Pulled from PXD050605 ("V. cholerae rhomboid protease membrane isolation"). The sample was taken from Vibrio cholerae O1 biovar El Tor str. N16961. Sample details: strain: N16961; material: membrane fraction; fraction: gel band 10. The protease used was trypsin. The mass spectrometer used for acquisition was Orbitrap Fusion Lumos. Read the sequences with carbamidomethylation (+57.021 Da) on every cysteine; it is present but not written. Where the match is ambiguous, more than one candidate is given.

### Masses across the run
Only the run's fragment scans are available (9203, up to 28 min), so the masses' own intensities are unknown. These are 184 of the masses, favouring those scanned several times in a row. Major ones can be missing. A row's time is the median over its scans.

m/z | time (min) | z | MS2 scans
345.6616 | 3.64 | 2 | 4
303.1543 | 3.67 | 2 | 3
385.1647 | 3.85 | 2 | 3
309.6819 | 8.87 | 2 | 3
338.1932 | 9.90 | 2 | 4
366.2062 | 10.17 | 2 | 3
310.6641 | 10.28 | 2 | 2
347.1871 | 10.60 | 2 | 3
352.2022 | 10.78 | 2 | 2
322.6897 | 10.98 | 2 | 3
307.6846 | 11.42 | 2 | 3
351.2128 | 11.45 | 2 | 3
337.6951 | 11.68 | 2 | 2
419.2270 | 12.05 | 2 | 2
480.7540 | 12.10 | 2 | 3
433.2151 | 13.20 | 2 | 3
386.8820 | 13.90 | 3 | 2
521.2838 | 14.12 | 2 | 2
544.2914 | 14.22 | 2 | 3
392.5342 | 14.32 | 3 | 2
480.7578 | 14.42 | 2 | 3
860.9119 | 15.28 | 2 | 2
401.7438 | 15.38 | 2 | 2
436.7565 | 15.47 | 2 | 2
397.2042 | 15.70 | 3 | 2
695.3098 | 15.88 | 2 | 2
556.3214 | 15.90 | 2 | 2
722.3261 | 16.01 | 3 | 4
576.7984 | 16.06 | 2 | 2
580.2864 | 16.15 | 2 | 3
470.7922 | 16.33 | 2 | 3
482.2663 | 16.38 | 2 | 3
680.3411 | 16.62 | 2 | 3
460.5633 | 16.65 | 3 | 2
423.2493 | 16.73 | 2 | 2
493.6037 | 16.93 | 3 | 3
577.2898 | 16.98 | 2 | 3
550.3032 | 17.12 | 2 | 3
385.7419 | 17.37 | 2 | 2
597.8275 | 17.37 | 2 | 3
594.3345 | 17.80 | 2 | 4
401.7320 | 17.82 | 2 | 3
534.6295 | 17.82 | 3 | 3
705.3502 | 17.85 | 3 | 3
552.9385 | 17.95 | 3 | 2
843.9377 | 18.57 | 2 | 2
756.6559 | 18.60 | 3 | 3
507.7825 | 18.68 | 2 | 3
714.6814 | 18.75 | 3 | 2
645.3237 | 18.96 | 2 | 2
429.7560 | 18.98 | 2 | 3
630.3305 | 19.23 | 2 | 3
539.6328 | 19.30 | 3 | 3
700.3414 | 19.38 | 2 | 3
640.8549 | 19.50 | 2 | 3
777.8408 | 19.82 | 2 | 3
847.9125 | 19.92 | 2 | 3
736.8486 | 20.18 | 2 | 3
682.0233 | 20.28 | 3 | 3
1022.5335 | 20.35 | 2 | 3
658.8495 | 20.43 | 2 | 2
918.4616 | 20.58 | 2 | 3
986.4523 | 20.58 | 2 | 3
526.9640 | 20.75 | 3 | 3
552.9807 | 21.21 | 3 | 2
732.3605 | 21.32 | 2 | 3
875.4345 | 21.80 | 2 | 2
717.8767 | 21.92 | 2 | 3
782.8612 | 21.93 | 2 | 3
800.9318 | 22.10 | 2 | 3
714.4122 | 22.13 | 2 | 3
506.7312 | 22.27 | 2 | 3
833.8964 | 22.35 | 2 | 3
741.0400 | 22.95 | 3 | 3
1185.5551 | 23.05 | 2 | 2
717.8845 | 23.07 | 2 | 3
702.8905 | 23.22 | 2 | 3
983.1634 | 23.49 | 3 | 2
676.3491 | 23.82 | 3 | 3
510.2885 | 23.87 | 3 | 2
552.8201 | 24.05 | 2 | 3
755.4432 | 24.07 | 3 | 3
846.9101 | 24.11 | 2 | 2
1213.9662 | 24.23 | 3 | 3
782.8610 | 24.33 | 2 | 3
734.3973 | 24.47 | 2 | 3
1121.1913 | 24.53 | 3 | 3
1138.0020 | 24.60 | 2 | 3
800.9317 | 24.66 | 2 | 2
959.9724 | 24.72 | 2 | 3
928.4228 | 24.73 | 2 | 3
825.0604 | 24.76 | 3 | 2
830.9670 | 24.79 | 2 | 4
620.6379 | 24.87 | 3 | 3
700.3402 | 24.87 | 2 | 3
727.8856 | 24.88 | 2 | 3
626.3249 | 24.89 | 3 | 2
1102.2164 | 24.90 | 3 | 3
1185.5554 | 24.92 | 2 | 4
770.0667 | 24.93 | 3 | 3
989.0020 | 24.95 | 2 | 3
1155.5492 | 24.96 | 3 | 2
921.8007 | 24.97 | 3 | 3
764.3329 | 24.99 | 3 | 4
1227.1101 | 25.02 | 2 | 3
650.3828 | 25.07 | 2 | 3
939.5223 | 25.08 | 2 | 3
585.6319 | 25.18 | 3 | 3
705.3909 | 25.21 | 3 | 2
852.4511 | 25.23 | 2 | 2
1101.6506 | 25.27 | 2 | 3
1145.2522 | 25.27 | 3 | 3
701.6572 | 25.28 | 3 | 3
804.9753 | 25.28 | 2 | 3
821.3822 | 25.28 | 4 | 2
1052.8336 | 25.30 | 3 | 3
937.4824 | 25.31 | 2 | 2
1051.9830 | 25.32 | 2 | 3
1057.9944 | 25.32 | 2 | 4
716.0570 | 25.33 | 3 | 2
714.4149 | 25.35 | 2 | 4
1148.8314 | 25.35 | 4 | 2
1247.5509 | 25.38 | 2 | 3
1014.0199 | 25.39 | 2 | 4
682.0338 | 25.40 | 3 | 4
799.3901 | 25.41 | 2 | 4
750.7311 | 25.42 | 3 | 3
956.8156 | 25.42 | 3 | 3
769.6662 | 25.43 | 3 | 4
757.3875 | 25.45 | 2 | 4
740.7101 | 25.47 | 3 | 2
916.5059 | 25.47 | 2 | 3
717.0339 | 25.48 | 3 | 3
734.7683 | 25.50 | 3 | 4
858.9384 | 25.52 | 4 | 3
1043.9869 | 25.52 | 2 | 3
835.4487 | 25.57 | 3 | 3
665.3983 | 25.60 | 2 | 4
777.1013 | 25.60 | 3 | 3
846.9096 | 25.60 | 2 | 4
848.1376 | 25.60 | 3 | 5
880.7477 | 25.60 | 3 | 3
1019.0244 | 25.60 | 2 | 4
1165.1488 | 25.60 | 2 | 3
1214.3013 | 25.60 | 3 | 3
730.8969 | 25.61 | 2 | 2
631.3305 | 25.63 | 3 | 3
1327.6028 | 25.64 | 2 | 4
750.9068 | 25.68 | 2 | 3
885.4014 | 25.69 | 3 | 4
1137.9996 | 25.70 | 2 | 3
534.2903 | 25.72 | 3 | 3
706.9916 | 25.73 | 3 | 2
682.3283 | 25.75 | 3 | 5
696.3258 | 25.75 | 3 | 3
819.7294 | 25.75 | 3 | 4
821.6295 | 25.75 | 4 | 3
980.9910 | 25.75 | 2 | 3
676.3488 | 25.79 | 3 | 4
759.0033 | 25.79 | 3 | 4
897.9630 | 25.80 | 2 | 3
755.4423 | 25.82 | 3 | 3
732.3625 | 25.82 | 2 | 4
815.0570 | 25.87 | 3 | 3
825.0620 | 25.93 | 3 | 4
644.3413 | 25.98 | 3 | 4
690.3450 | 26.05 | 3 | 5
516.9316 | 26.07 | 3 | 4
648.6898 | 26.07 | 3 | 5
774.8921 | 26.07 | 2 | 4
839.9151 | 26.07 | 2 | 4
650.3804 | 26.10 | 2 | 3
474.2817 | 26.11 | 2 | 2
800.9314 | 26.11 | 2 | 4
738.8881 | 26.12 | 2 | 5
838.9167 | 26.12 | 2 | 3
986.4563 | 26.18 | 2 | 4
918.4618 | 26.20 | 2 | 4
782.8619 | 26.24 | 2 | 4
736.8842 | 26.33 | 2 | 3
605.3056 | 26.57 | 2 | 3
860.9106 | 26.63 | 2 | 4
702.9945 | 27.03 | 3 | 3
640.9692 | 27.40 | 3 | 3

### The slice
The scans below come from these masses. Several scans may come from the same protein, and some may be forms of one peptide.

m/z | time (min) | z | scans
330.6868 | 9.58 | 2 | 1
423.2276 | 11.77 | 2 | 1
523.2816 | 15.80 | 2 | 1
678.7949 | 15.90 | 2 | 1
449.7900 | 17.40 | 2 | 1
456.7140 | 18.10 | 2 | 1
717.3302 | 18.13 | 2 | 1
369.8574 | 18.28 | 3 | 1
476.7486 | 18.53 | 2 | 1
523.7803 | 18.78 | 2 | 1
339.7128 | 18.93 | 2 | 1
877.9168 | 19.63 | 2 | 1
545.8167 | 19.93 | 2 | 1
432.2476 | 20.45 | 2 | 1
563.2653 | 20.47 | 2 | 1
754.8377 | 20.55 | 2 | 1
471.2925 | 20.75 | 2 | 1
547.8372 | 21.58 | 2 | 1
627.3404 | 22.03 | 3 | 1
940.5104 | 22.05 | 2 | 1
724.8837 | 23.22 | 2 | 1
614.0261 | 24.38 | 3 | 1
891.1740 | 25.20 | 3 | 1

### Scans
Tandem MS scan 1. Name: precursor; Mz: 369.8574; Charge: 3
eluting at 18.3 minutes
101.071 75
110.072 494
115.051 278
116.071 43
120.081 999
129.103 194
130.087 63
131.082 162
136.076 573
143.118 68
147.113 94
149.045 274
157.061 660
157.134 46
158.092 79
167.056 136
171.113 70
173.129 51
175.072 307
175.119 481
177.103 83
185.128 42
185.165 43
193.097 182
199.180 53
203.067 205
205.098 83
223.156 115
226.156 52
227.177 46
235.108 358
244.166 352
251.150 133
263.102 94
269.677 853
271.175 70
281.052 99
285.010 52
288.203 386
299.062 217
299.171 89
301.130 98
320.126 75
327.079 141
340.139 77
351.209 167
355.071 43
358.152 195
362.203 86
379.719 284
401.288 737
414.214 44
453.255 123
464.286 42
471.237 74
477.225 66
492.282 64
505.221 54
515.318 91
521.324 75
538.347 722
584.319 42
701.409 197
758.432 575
Peptide candidates:
- SDFGYHIIR (confidence 99%)
Marked peaks: Imm-H = 110.072; Imm-F = 120.081; Imm-Y = 136.076; y1-NH3 = 158.092; a2 = 175.072; y1 = 175.119; int FG-CO = 177.103; int II-CO = 199.180; b2 = 203.067; int FG = 205.098; int HI-CO = 223.156; int II = 227.177; int DF-CO = 235.108; int HI = 251.150; int DF = 263.102; y4++ = 269.677; y2-NH3 = 271.175; y2 = 288.203; int YH = 301.130; int DFG = 320.126; y5++ = 351.209; int GYH = 358.152; y6++ = 379.719; y3 = 401.288; int YHI = 414.214; y7++ = 453.255; int GYHI = 471.237; int FGYH = 505.221; y4-NH3 = 521.324; y4 = 538.347; y5 = 701.409; y6 = 758.432

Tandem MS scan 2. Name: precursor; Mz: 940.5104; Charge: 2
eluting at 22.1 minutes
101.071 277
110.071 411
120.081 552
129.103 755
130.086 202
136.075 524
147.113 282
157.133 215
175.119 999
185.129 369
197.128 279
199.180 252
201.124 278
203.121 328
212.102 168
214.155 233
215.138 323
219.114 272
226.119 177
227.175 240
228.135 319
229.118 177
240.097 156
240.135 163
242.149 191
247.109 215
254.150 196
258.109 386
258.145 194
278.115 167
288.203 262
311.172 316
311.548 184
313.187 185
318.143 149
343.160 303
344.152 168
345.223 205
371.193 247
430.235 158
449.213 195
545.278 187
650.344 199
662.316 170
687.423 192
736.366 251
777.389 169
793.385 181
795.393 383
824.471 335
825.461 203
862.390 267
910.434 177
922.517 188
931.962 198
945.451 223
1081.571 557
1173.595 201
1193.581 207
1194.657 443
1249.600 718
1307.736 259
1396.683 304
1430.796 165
Peptide candidates:
- MVNDLLLEQHAASLGLR (confidence 99%)
Marked peaks: Imm-Q = 101.071; Imm-H = 110.071; y1 = 175.119; a2 = 203.121; int SLG-H2O = 240.135; int SLG = 258.145; y2 = 288.203; int NDL = 343.160; y3 = 345.223; int LEQ = 371.193; y7 = 687.423; y8 = 824.471; y15++ = 825.461; y10 = 1081.571; b10 = 1193.581; y11 = 1194.657; y12 = 1307.736

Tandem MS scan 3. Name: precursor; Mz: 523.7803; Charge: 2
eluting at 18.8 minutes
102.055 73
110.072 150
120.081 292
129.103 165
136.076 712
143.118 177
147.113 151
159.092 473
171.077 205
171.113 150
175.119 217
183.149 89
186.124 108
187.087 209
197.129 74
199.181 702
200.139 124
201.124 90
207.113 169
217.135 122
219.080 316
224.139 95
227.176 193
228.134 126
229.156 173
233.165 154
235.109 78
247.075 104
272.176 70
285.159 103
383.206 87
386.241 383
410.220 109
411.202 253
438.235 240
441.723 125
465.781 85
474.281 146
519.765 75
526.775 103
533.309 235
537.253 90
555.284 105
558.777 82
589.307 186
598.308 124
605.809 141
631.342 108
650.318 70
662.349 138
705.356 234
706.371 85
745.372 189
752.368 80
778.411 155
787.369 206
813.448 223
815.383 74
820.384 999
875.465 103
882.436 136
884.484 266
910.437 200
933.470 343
Peptide candidates:
- ILDGDFPAAK (confidence 99%)
Marked peaks: Imm-F = 120.081; y1-H2O = 129.103; y1 = 147.113; a2 = 199.181; y2-H2O = 200.139; y2-NH3 = 201.124; b2 = 227.176; y4 = 386.241; y5 = 533.309; y7 = 705.356; y8 = 820.384; b9-H2O = 882.436; y9 = 933.470
Probably co-isolated: VGLNLYGTYDGNRK (3+), giving y4 = 474.281; y5 = 589.307; y6 = 752.368; y8 = 910.437

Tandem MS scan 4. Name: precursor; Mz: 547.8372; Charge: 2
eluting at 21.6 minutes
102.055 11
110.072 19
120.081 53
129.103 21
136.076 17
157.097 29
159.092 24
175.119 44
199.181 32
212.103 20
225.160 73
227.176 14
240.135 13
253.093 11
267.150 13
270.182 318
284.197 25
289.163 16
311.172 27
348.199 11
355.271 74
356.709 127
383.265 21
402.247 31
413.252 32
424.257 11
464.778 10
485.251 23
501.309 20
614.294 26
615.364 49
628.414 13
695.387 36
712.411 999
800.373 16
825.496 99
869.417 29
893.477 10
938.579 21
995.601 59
Peptide candidates:
- VGLLPNVINR (confidence 99%)
Marked peaks: a2 = 129.103; b2 = 157.097; y1 = 175.119; int LL-CO = 199.181; int PN = 212.103; int LL = 227.176; b3 = 270.182; int GLL = 284.197; y2 = 289.163; int PNV = 311.172; y6-NH3++ = 348.199; a4 = 355.271; y6++ = 356.709; b4 = 383.265; y3 = 402.247; y7++ = 413.252; int LPNV = 424.257; y5 = 615.364; y6-NH3 = 695.387; y6 = 712.411; y7 = 825.496; y8 = 938.579; y9 = 995.601

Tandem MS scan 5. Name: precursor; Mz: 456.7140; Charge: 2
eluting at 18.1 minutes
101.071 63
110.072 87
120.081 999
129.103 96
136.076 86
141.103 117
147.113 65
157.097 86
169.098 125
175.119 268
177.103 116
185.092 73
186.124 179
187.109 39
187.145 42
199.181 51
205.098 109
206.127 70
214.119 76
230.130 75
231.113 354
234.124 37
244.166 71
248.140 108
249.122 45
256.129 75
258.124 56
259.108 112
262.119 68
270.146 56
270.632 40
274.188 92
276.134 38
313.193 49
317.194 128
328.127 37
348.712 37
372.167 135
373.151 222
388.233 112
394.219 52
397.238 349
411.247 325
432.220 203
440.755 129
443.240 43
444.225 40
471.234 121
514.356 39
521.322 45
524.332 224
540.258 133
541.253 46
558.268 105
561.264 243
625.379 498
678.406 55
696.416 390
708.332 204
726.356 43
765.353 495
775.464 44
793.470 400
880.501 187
Peptide candidates:
- FGFEDAAR (confidence 99%)
Marked peaks: Imm-F = 120.081; y1 = 175.119; a2 = 177.103; b2 = 205.098; y3 = 317.194; y4 = 432.220; y5 = 561.264; y6 = 708.332; y7 = 765.353
Probably co-isolated: QFNVSPATIHVR (3+), giving y2 = 274.188; b2 = 276.134; y3 = 411.247; y4 = 524.332; y5 = 625.379; y6 = 696.416; y7 = 793.470; y8 = 880.501

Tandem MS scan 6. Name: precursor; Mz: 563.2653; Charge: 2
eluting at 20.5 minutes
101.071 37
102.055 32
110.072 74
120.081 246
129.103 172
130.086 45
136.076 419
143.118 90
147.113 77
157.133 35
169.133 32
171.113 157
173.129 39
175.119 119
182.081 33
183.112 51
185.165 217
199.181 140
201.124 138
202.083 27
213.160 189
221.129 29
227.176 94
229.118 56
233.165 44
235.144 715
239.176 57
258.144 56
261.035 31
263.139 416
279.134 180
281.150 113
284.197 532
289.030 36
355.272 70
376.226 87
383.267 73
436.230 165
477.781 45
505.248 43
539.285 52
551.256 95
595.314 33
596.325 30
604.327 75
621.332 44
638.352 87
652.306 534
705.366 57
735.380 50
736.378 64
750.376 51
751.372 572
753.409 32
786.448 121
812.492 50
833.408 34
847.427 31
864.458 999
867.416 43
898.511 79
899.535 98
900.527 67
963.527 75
Peptide candidates:
- LDM(+15.99)EELFGR (confidence 90%)
Marked peaks: Imm-E = 102.055; Imm-F = 120.081; y1 = 175.119; a2 = 201.124; b2 = 229.118; y5 = 621.332; y6 = 750.376
Probably co-isolated: YVIVTDFNR (2+), giving b2 = 263.139; b3 = 376.226; y3 = 436.230; y4 = 551.256; y5 = 652.306; y6 = 751.372; y7 = 864.458; y8 = 963.527

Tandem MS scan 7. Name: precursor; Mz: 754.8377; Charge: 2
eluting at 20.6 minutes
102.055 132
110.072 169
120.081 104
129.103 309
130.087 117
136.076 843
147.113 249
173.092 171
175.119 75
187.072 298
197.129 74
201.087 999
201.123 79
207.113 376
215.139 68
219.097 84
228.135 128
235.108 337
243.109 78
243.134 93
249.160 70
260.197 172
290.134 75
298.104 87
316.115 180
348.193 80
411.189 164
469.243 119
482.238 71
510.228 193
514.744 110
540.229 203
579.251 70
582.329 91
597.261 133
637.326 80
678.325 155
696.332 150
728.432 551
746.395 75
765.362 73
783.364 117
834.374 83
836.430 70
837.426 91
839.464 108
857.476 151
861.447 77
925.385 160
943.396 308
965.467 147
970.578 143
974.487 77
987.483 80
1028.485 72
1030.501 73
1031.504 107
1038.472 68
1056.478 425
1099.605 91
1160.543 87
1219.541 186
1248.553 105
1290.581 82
Peptide candidates:
- GSDIHSVSCLYAEA (confidence 99%)
Marked peaks: Imm-E = 102.055; Imm-H = 110.072; Imm-Y = 136.076; y2-H2O = 201.087; int YA-CO = 207.113; y2 = 219.097; int YA = 235.108; y3 = 290.134; int LYA = 348.193; a5 = 482.238; b5 = 510.228; b6-H2O = 579.251; b6 = 597.261; b7-H2O = 678.325; b7 = 696.332; b8 = 783.364; b9-H2O = 925.385; b9 = 943.396; a10 = 1028.485; b10-H2O = 1038.472; b10 = 1056.478; b11 = 1219.541; b12 = 1290.581

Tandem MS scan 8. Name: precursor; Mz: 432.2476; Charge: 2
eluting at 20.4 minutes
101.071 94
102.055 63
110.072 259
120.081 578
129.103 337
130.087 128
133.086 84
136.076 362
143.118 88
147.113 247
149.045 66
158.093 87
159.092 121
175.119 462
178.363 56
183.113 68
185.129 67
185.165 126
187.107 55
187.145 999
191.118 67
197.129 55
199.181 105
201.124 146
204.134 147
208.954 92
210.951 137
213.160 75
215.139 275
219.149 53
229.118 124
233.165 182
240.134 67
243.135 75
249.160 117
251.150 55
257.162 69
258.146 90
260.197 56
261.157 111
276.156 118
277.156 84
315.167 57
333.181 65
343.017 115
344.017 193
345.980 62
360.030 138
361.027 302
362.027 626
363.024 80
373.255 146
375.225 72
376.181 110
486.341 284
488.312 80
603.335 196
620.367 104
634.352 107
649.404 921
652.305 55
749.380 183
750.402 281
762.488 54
Peptide candidates:
- IFDLVEK (confidence 99%)
Marked peaks: Imm-E = 102.055; Imm-F = 120.081; y1-H2O = 129.103; y1-NH3 = 130.087; y1 = 147.113; a2 = 233.165; y2-H2O = 258.146; b2 = 261.157; y2 = 276.156; y3 = 375.225; b3 = 376.181; y4 = 488.312; y5 = 603.335; y6 = 750.402

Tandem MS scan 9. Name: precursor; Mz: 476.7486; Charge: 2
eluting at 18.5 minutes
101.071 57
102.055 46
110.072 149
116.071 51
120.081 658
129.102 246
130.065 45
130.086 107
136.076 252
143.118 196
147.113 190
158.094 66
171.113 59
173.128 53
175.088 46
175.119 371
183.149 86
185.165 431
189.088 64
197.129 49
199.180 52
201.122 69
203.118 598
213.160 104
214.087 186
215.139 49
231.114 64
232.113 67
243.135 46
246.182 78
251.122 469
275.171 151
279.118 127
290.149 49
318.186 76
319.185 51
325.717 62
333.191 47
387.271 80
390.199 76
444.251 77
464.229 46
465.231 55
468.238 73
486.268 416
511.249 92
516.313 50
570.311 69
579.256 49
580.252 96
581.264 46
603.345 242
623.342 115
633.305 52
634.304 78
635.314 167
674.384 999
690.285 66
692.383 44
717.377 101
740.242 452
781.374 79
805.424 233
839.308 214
Peptide candidates:
- FMASEIVR (confidence 99%)
Marked peaks: Imm-E = 102.055; Imm-F = 120.081; y1-NH3 = 158.094; y1 = 175.119; a2 = 251.122; b2 = 279.118; y3 = 387.271; precursor-NH3++ = 468.238; y4 = 516.313; y5 = 603.345; y6 = 674.384; y7 = 805.424

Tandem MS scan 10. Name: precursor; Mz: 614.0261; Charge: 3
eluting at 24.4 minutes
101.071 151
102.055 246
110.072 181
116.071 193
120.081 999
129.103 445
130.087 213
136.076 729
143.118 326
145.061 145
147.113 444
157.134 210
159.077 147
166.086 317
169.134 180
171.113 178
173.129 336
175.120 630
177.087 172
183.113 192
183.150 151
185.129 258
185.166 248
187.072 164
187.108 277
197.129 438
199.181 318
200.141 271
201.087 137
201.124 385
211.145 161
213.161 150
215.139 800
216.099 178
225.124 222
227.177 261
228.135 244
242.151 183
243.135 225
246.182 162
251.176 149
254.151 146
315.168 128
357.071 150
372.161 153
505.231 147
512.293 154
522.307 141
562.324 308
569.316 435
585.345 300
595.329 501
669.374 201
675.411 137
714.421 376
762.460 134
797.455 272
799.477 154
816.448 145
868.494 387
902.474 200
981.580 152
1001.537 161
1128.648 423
Peptide candidates:
- ELGLSLVFIAHDLSVVK (confidence 99%)
Marked peaks: a1 = 102.055; Imm-H = 110.072; Imm-F = 120.081; y1-H2O = 129.103; y1-NH3 = 130.087; y1 = 147.113; y3++ = 173.129; a2 = 215.139; b2-H2O = 225.124; b2 = 243.135; y2 = 246.182; y13++ = 714.421; y7 = 797.455; y15++ = 799.477; y8 = 868.494; y9 = 981.580; y10 = 1128.648

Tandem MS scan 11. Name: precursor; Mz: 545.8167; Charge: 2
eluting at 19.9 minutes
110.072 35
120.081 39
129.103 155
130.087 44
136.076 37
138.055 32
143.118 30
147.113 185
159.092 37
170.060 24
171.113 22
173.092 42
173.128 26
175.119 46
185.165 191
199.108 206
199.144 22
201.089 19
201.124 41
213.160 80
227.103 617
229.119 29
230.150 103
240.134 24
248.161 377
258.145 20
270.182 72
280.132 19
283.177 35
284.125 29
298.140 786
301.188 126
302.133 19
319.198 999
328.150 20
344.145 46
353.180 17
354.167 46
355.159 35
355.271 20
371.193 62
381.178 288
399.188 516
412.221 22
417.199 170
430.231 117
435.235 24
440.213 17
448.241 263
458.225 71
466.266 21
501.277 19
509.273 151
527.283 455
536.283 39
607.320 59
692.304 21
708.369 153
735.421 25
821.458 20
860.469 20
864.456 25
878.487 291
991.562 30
Peptide candidates:
- VLGLTATPYR (confidence 90%)
Marked peaks: Imm-Y = 136.076; y1 = 175.119; a2 = 185.165; b2 = 213.160; b3 = 270.182; y3 = 435.235; y4 = 536.283; y5 = 607.320; y6 = 708.369; y7 = 821.458; y8-H2O = 860.469; y8 = 878.487; y9 = 991.562

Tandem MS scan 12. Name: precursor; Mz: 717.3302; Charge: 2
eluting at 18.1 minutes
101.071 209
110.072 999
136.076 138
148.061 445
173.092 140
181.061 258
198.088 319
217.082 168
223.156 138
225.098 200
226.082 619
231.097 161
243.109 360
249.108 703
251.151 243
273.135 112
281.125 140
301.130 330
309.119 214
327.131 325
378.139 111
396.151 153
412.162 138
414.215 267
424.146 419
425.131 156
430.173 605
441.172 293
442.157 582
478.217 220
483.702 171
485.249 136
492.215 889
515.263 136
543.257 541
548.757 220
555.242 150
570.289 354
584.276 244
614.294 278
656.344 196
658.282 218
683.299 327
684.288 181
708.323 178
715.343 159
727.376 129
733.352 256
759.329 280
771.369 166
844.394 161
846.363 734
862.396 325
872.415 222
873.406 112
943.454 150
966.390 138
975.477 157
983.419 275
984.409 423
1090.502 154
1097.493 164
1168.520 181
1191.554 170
Peptide candidates:
- QNTDIEYHIATE (confidence 99%)
Marked peaks: a1 = 101.071; Imm-H = 110.072; Imm-Y = 136.076; y1 = 148.061; int AT = 173.092; int TD = 217.082; int HI-CO = 223.156; b2-H2O = 225.098; b2-NH3 = 226.082; y2-H2O = 231.097; b2 = 243.109; y2 = 249.108; int HI = 251.151; int YH-CO = 273.135; int YH = 301.130; b3-NH3 = 327.131; int EYH-H2O = 412.162; int YHI = 414.215; int EYH = 430.173; b4-H2O = 441.172; b4-NH3 = 442.157; int YHIA = 485.249; b8-H2O++ = 492.215; int IEYH = 543.257; b9-H2O++ = 548.757; b5-NH3 = 555.242; y5 = 570.289; b10-H2O++ = 584.276; b6-H2O = 683.299; b6-NH3 = 684.288; precursor-H2O++ = 708.323; y6-H2O = 715.343; y6 = 733.352; b7-H2O = 846.363; y7 = 862.396; y8 = 975.477; b8-H2O = 983.419; b8-NH3 = 984.409; y9 = 1090.502; b9-NH3 = 1097.493; b10-NH3 = 1168.520; y10 = 1191.554

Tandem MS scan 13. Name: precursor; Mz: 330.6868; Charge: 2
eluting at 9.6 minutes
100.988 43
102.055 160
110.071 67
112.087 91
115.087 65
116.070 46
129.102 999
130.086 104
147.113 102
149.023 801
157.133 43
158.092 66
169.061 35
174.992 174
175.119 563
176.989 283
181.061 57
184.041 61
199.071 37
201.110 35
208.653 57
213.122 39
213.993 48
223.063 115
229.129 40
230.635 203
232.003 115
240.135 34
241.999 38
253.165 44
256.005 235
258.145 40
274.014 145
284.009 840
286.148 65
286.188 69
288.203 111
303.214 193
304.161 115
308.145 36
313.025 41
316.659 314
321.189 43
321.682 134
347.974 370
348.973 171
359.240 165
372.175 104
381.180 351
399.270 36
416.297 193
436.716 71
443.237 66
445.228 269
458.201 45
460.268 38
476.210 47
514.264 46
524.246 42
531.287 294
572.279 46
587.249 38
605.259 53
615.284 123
Peptide candidates: none found

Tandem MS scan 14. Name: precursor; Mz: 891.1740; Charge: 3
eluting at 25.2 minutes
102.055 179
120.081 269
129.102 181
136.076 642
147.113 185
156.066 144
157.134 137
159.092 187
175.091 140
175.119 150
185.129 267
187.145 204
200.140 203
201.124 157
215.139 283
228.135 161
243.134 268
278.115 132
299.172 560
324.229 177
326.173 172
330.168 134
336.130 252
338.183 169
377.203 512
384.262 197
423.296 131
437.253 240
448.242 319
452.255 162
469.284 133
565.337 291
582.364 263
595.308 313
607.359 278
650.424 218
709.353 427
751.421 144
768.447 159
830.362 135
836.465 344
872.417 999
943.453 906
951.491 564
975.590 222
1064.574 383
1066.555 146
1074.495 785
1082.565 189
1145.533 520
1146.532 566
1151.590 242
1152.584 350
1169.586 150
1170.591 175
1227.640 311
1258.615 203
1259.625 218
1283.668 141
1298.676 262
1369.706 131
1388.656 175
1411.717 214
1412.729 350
Peptide candidates:
- TLPLLVVQPVELAAYLDTQGIVYR (confidence 90%)
Marked peaks: Imm-E = 102.055; Imm-Y = 136.076; y1 = 175.119; a2 = 187.145; b2 = 215.139; int LPL = 324.229; int PVE = 326.173; int LDT = 330.168; y2 = 338.183; int PLLV = 423.296; y3 = 437.253; y5 = 607.359; int PLLVVQ = 650.424; y7 = 836.465; y8 = 951.491; y9 = 1064.574; y10 = 1227.640; y11 = 1298.676; y12 = 1369.706
Probably co-isolated: LANIGLWENASLELAMAYNFATEK (3+), giving y1 = 147.113; b2 = 185.129; b3 = 299.172; y3 = 377.203; y4 = 448.242; b6 = 582.364; y5 = 595.308; y6 = 709.353; b7 = 768.447; y7 = 872.417; y8 = 943.453; y9 = 1074.495; b10 = 1082.565; y10 = 1145.533; y11 = 1258.615; b13 = 1411.717

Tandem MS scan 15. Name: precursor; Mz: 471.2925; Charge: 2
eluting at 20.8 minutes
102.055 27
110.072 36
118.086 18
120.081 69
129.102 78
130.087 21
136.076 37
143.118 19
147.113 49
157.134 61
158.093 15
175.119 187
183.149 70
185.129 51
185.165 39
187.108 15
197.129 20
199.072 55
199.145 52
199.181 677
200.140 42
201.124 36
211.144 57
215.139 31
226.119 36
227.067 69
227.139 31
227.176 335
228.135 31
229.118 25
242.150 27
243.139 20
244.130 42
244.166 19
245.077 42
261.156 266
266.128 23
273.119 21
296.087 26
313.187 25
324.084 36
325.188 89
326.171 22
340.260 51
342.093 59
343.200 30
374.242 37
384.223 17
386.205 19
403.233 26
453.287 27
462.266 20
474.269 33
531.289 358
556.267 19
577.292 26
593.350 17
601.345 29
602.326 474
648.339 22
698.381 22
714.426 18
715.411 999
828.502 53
Peptide candidates:
- LILAGALDR (confidence 99%)
Marked peaks: int LA-CO = 157.134; y1-NH3 = 158.093; y1 = 175.119; int LA = 185.129; a2 = 199.181; int LD-CO = 201.124; b2 = 227.176; int LD = 229.118; int LAG = 242.150; y2-NH3 = 273.119; int LAGA = 313.187; b3 = 340.260; y3-NH3 = 386.205; y3 = 403.233; y4 = 474.269; y5 = 531.289; y6 = 602.326; y7-NH3 = 698.381; y7 = 715.411; y8 = 828.502

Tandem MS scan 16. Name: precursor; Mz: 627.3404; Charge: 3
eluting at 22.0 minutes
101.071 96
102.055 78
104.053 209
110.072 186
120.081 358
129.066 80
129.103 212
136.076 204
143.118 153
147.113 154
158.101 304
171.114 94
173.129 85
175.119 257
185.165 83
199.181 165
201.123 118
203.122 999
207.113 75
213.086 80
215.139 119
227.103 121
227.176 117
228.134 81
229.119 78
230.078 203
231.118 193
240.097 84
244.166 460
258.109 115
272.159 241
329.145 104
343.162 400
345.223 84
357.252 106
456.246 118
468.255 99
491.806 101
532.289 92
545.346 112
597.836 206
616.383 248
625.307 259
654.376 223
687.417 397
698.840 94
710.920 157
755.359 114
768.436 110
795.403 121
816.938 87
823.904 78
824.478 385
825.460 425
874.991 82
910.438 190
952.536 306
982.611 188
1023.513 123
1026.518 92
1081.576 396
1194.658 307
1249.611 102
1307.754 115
The same neutral mass as scan 2, in a different charge state and at about the same time. Recurring here: scan 2's y1, y3, y7, y8, y10, y11, y12 and y15++.
Peptide candidates:
- MVNDLLLEQHAASLGLR (confidence 99%)
Marked peaks: Imm-Q = 101.071; Imm-E = 102.055; Imm-M = 104.053; Imm-H = 110.072; int LG-CO = 143.118; int LG = 171.114; int SL-CO = 173.129; y1 = 175.119; int LL-CO = 199.181; int SL = 201.123; a2 = 203.122; int LL = 227.176; int DL = 229.119; int ND = 230.078; b2 = 231.118; int EQ-H2O = 240.097; int EQ = 258.109; int ASL = 272.159; int VND = 329.145; int NDL = 343.162; y3 = 345.223; int NDLL = 456.246; y9-NH3++ = 468.255; y10-H2O++ = 532.289; y5 = 545.346; y11++ = 597.836; y6 = 616.383; y12++ = 654.376; y7 = 687.417; y13++ = 710.920; y14++ = 768.436; y15-NH3++ = 816.938; y8 = 824.478; y15++ = 825.460; y16++ = 874.991; y9 = 952.536; y10 = 1081.576; y11 = 1194.658; y12 = 1307.754

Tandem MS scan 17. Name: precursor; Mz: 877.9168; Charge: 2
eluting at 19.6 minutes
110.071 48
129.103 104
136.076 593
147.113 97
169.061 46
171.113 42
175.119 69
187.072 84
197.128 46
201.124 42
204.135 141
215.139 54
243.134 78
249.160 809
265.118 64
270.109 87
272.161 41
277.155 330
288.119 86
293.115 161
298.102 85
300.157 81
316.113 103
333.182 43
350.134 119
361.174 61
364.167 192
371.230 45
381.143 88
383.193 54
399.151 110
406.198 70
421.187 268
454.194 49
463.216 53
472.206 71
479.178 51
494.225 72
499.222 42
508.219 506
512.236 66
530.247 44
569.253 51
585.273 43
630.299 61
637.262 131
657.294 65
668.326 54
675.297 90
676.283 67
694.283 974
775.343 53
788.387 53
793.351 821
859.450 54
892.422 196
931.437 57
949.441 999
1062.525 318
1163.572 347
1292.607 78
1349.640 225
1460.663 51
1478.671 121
Peptide candidates:
- LYEGETLGVVGESGCGK (confidence 99%)
Marked peaks: y1-H2O = 129.103; Imm-Y = 136.076; y1 = 147.113; int EG-H2O = 169.061; int LG = 171.113; int EG = 187.072; int TL-H2O = 197.128; y2 = 204.135; int TL = 215.139; a2 = 249.160; int YE-CO = 265.118; int GET-H2O = 270.109; int TLG = 272.161; b2 = 277.155; int GET = 288.119; int YE = 293.115; int EGE-H2O = 298.102; int EGE = 316.113; int YEG = 350.134; y3 = 364.167; int TLGV = 371.230; b3 = 406.198; y4 = 421.187; b4 = 463.216; int YEGE = 479.178; y5 = 508.219; y6 = 637.262; b6-H2O = 675.297; y7 = 694.283; y8-H2O = 775.343; b7-H2O = 788.387; y8 = 793.351; y9 = 892.422; y10-H2O = 931.437; y10 = 949.441; y11 = 1062.525; y12 = 1163.572; y13 = 1292.607; y14 = 1349.640; y15-H2O = 1460.663; y15 = 1478.671

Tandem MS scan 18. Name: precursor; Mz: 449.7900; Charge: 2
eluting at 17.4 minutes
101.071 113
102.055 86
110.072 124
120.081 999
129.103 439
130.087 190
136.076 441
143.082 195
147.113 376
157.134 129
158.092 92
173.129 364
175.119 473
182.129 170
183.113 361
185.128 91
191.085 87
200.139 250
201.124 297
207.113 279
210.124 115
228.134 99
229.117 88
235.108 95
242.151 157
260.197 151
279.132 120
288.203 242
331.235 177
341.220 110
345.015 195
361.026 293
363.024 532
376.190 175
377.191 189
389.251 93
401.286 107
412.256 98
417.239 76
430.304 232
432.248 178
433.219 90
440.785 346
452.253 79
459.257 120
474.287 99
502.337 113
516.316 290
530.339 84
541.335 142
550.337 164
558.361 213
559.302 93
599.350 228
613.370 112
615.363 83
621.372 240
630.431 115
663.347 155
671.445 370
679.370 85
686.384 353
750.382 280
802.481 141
Peptide candidates:
- QVLQVAIK (confidence 99%)
Marked peaks: a1 = 101.071; y1-H2O = 129.103; y1-NH3 = 130.087; y1 = 147.113; a2 = 200.139; b2-H2O = 210.124; b2 = 228.134; y2 = 260.197; y3 = 331.235; b3 = 341.220; int LQVA = 412.256; y4 = 430.304; precursor-H2O++ = 440.785; b4-NH3 = 452.253; y5-NH3 = 541.335; b5-H2O = 550.337; y5 = 558.361; b6-H2O = 621.372; y6 = 671.445

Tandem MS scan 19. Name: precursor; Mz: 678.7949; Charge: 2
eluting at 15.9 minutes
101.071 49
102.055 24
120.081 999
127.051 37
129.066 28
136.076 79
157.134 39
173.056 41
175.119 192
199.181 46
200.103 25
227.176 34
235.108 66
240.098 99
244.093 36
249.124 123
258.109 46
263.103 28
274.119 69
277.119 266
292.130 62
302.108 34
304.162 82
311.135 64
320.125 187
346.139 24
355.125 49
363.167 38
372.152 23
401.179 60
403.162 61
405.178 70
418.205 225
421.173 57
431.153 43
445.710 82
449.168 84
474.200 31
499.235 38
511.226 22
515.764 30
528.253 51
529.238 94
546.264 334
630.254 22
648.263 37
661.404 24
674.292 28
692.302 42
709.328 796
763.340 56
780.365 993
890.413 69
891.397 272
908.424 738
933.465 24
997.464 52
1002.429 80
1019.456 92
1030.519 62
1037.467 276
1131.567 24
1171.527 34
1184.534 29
Peptide candidates:
- GDFEQAYQNER (confidence 99%)
Marked peaks: Imm-Q = 101.071; Imm-E = 102.055; Imm-F = 120.081; Imm-Y = 136.076; b2 = 173.056; y1 = 175.119; int QA = 200.103; int AY = 235.108; int EQ-H2O = 240.098; int NE = 244.093; int FE-CO = 249.124; int EQ = 258.109; int DF = 263.103; int FE = 277.119; a3 = 292.130; y2 = 304.162; b3 = 320.125; int QAY = 363.167; int QNE = 372.152; y3-NH3 = 401.179; int FEQ = 405.178; y3 = 418.205; a4 = 421.173; b4-H2O = 431.153; y7-H2O++ = 445.710; b4 = 449.168; y4-H2O = 528.253; y4-NH3 = 529.238; y4 = 546.264; b6-H2O = 630.254; b6 = 648.263; y5-NH3 = 692.302; y5 = 709.328; y6-NH3 = 763.340; y6 = 780.365; y7-H2O = 890.413; y7-NH3 = 891.397; y7 = 908.424; y8-H2O = 1019.456; y8 = 1037.467; y9 = 1184.534

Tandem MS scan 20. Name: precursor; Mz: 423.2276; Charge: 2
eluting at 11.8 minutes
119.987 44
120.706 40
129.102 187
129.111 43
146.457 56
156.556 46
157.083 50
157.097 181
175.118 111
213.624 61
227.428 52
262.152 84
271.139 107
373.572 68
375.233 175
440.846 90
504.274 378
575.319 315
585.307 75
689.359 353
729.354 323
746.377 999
Peptide candidates:
- VGNAEISR (confidence 99%)
Marked peaks: a2 = 129.102; Imm-R = 129.111; b2 = 157.097; y1 = 175.118; y2 = 262.152; b3 = 271.139; y3 = 375.233; y4 = 504.274; y5 = 575.319; y6 = 689.359; y7-NH3 = 729.354; y7 = 746.377

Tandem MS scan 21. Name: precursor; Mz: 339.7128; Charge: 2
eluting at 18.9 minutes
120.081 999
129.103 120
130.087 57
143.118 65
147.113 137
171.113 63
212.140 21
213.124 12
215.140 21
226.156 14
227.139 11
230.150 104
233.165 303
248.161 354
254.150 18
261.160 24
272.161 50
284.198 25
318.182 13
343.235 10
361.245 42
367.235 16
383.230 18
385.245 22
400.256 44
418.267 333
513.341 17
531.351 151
Peptide candidates: unidentified

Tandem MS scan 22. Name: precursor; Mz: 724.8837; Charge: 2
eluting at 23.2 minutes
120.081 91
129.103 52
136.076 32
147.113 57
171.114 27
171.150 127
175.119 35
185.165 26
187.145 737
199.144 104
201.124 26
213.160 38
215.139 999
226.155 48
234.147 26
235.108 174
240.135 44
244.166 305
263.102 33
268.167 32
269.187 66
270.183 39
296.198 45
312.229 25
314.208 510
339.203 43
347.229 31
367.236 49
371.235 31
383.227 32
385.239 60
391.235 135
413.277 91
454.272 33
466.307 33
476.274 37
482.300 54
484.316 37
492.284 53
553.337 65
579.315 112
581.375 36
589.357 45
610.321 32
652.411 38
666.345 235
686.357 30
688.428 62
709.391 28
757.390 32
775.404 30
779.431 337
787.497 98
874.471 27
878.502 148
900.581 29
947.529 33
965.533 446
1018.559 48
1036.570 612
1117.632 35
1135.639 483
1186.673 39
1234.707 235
Peptide candidates:
- DFDGNIVVIELSK (confidence 90%)
Marked peaks: Imm-F = 120.081; y1-H2O = 129.103; y1 = 147.113; y2 = 234.147; a2 = 235.108; b2 = 263.102; y3 = 347.229; y4 = 476.274; y5 = 589.357; y6 = 688.428; y7 = 787.497; y8 = 900.581; y11 = 1186.673
Probably co-isolated: TLVVASVLSSTFPK (2+), giving b2 = 215.139; y2 = 244.166; b3 = 314.208; y3 = 391.235; b4 = 413.277; b5 = 484.316; y4 = 492.284; y5 = 579.315; y6 = 666.345; y7 = 779.431; y8 = 878.502; y9 = 965.533; y10 = 1036.570; y11 = 1135.639; y12 = 1234.707

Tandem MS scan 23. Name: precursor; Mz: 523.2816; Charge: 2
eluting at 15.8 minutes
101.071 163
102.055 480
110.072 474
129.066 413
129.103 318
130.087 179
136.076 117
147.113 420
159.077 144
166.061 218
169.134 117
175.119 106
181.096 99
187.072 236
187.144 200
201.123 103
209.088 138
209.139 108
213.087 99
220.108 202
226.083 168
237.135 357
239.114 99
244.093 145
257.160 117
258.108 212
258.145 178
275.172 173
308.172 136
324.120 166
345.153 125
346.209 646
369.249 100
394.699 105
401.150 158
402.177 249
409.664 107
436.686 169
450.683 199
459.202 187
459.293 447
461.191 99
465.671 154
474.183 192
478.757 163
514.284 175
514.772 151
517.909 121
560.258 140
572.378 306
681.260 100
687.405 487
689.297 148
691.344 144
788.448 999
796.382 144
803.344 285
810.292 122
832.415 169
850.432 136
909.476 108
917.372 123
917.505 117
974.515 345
Peptide candidates:
- AGETDLLAQK (confidence 99%)
Marked peaks: a2 = 101.071; Imm-E = 102.055; b2 = 129.066; y1-H2O = 129.103; y1-NH3 = 130.087; y1 = 147.113; int GE-CO = 159.077; int GE = 187.072; y2-H2O = 257.160; b3 = 258.108; y2-NH3 = 258.145; y2 = 275.172; y3 = 346.209; y4 = 459.293; b5 = 474.183; y9-H2O++ = 478.757; precursor-NH3++ = 514.772; y5 = 572.378; y6 = 687.405; y7 = 788.448; y9 = 974.515

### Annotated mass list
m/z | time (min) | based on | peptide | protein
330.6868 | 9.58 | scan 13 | unknown | -
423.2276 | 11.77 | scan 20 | VGNAEISR | Periplasmic chaperone PpiD (Q9KQT0)
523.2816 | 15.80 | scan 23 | AGETDLLAQK | Periplasmic chaperone PpiD (Q9KQT0)
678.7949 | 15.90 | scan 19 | GDFEQAYQNER | Periplasmic chaperone PpiD (Q9KQT0)
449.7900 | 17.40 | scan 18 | QVLQVAIK | mutM
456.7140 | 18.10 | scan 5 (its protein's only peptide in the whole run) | FGFEDAAR | Acetyltransferase, putative (Q9KU68) (rests on one peptide)
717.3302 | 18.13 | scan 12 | QNTDIEYHIATE | Periplasmic chaperone PpiD (Q9KQT0)
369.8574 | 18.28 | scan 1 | SDFGYHIIR | Periplasmic chaperone PpiD (Q9KQT0)
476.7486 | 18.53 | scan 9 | FMASEIVR | era
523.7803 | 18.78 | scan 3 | ILDGDFPAAK | mutM
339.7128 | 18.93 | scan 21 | unknown | -
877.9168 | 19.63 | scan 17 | LYEGETLGVVGESGCGK | Oligopeptide ABC transporter, ATP-binding protein (Q9KT10)
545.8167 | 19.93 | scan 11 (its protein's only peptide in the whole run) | VLGLTATPYR | Helicase-related protein (Q9KRK4) (rests on one peptide)
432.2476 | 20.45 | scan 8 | IFDLVEK | dnaE
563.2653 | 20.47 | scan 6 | LDM(+15.99)EELFGR | era
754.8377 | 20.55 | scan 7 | GSDIHSVSCLYAEA | Oligopeptide ABC transporter, ATP-binding protein (Q9KT10)
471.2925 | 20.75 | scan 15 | LILAGALDR | dnaE
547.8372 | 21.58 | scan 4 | VGLLPNVINR | Oligopeptide ABC transporter, ATP-binding protein (Q9KT10)
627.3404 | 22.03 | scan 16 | MVNDLLLEQHAASLGLR | Periplasmic chaperone PpiD (Q9KQT0)
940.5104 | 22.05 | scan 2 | MVNDLLLEQHAASLGLR | Periplasmic chaperone PpiD (Q9KQT0)
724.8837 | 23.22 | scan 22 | DFDGNIVVIELSK | Periplasmic chaperone PpiD (Q9KQT0)
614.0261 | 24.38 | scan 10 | ELGLSLVFIAHDLSVVK | Oligopeptide ABC transporter, ATP-binding protein (Q9KT10)
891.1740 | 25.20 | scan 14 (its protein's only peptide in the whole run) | TLPLLVVQPVELAAYLDTQGIVYR | ABC-type transport auxiliary lipoprotein component domain-containing protein (Q9KR87) (rests on one peptide)

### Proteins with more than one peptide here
- Scans 1, 2, 12, 16, 19, 20, 22 and 23: 7 peptides of Periplasmic chaperone PpiD (VC_1918, Q9KQT0). These scans cover residues 45-63, 95-111, 350-358, 514-523, 561-573 and 608-619 of its 619 residues.
- Scans 3 and 18: 2 peptides of Formamidopyrimidine-DNA glycosylase (mutM, Q9KVC5). These scans cover residues 80-89 and 204-211 of its 269 residues.
- Scans 4, 7, 10 and 17: 4 peptides of Oligopeptide ABC transporter, ATP-binding protein (VC_1095, Q9KT10). These scans cover residues 50-66, 154-163, 216-232 and 323-336 of its 336 residues.
- Scans 6 and 9: 2 peptides of GTPase Era (era, Q9KPB3). These scans cover residues 215-222 and 287-295 of its 325 residues.
- Scans 8 and 15: 2 peptides of DNA polymerase III subunit alpha (dnaE, P52022). These scans cover residues 744-750 and 882-890 of its 1159 residues.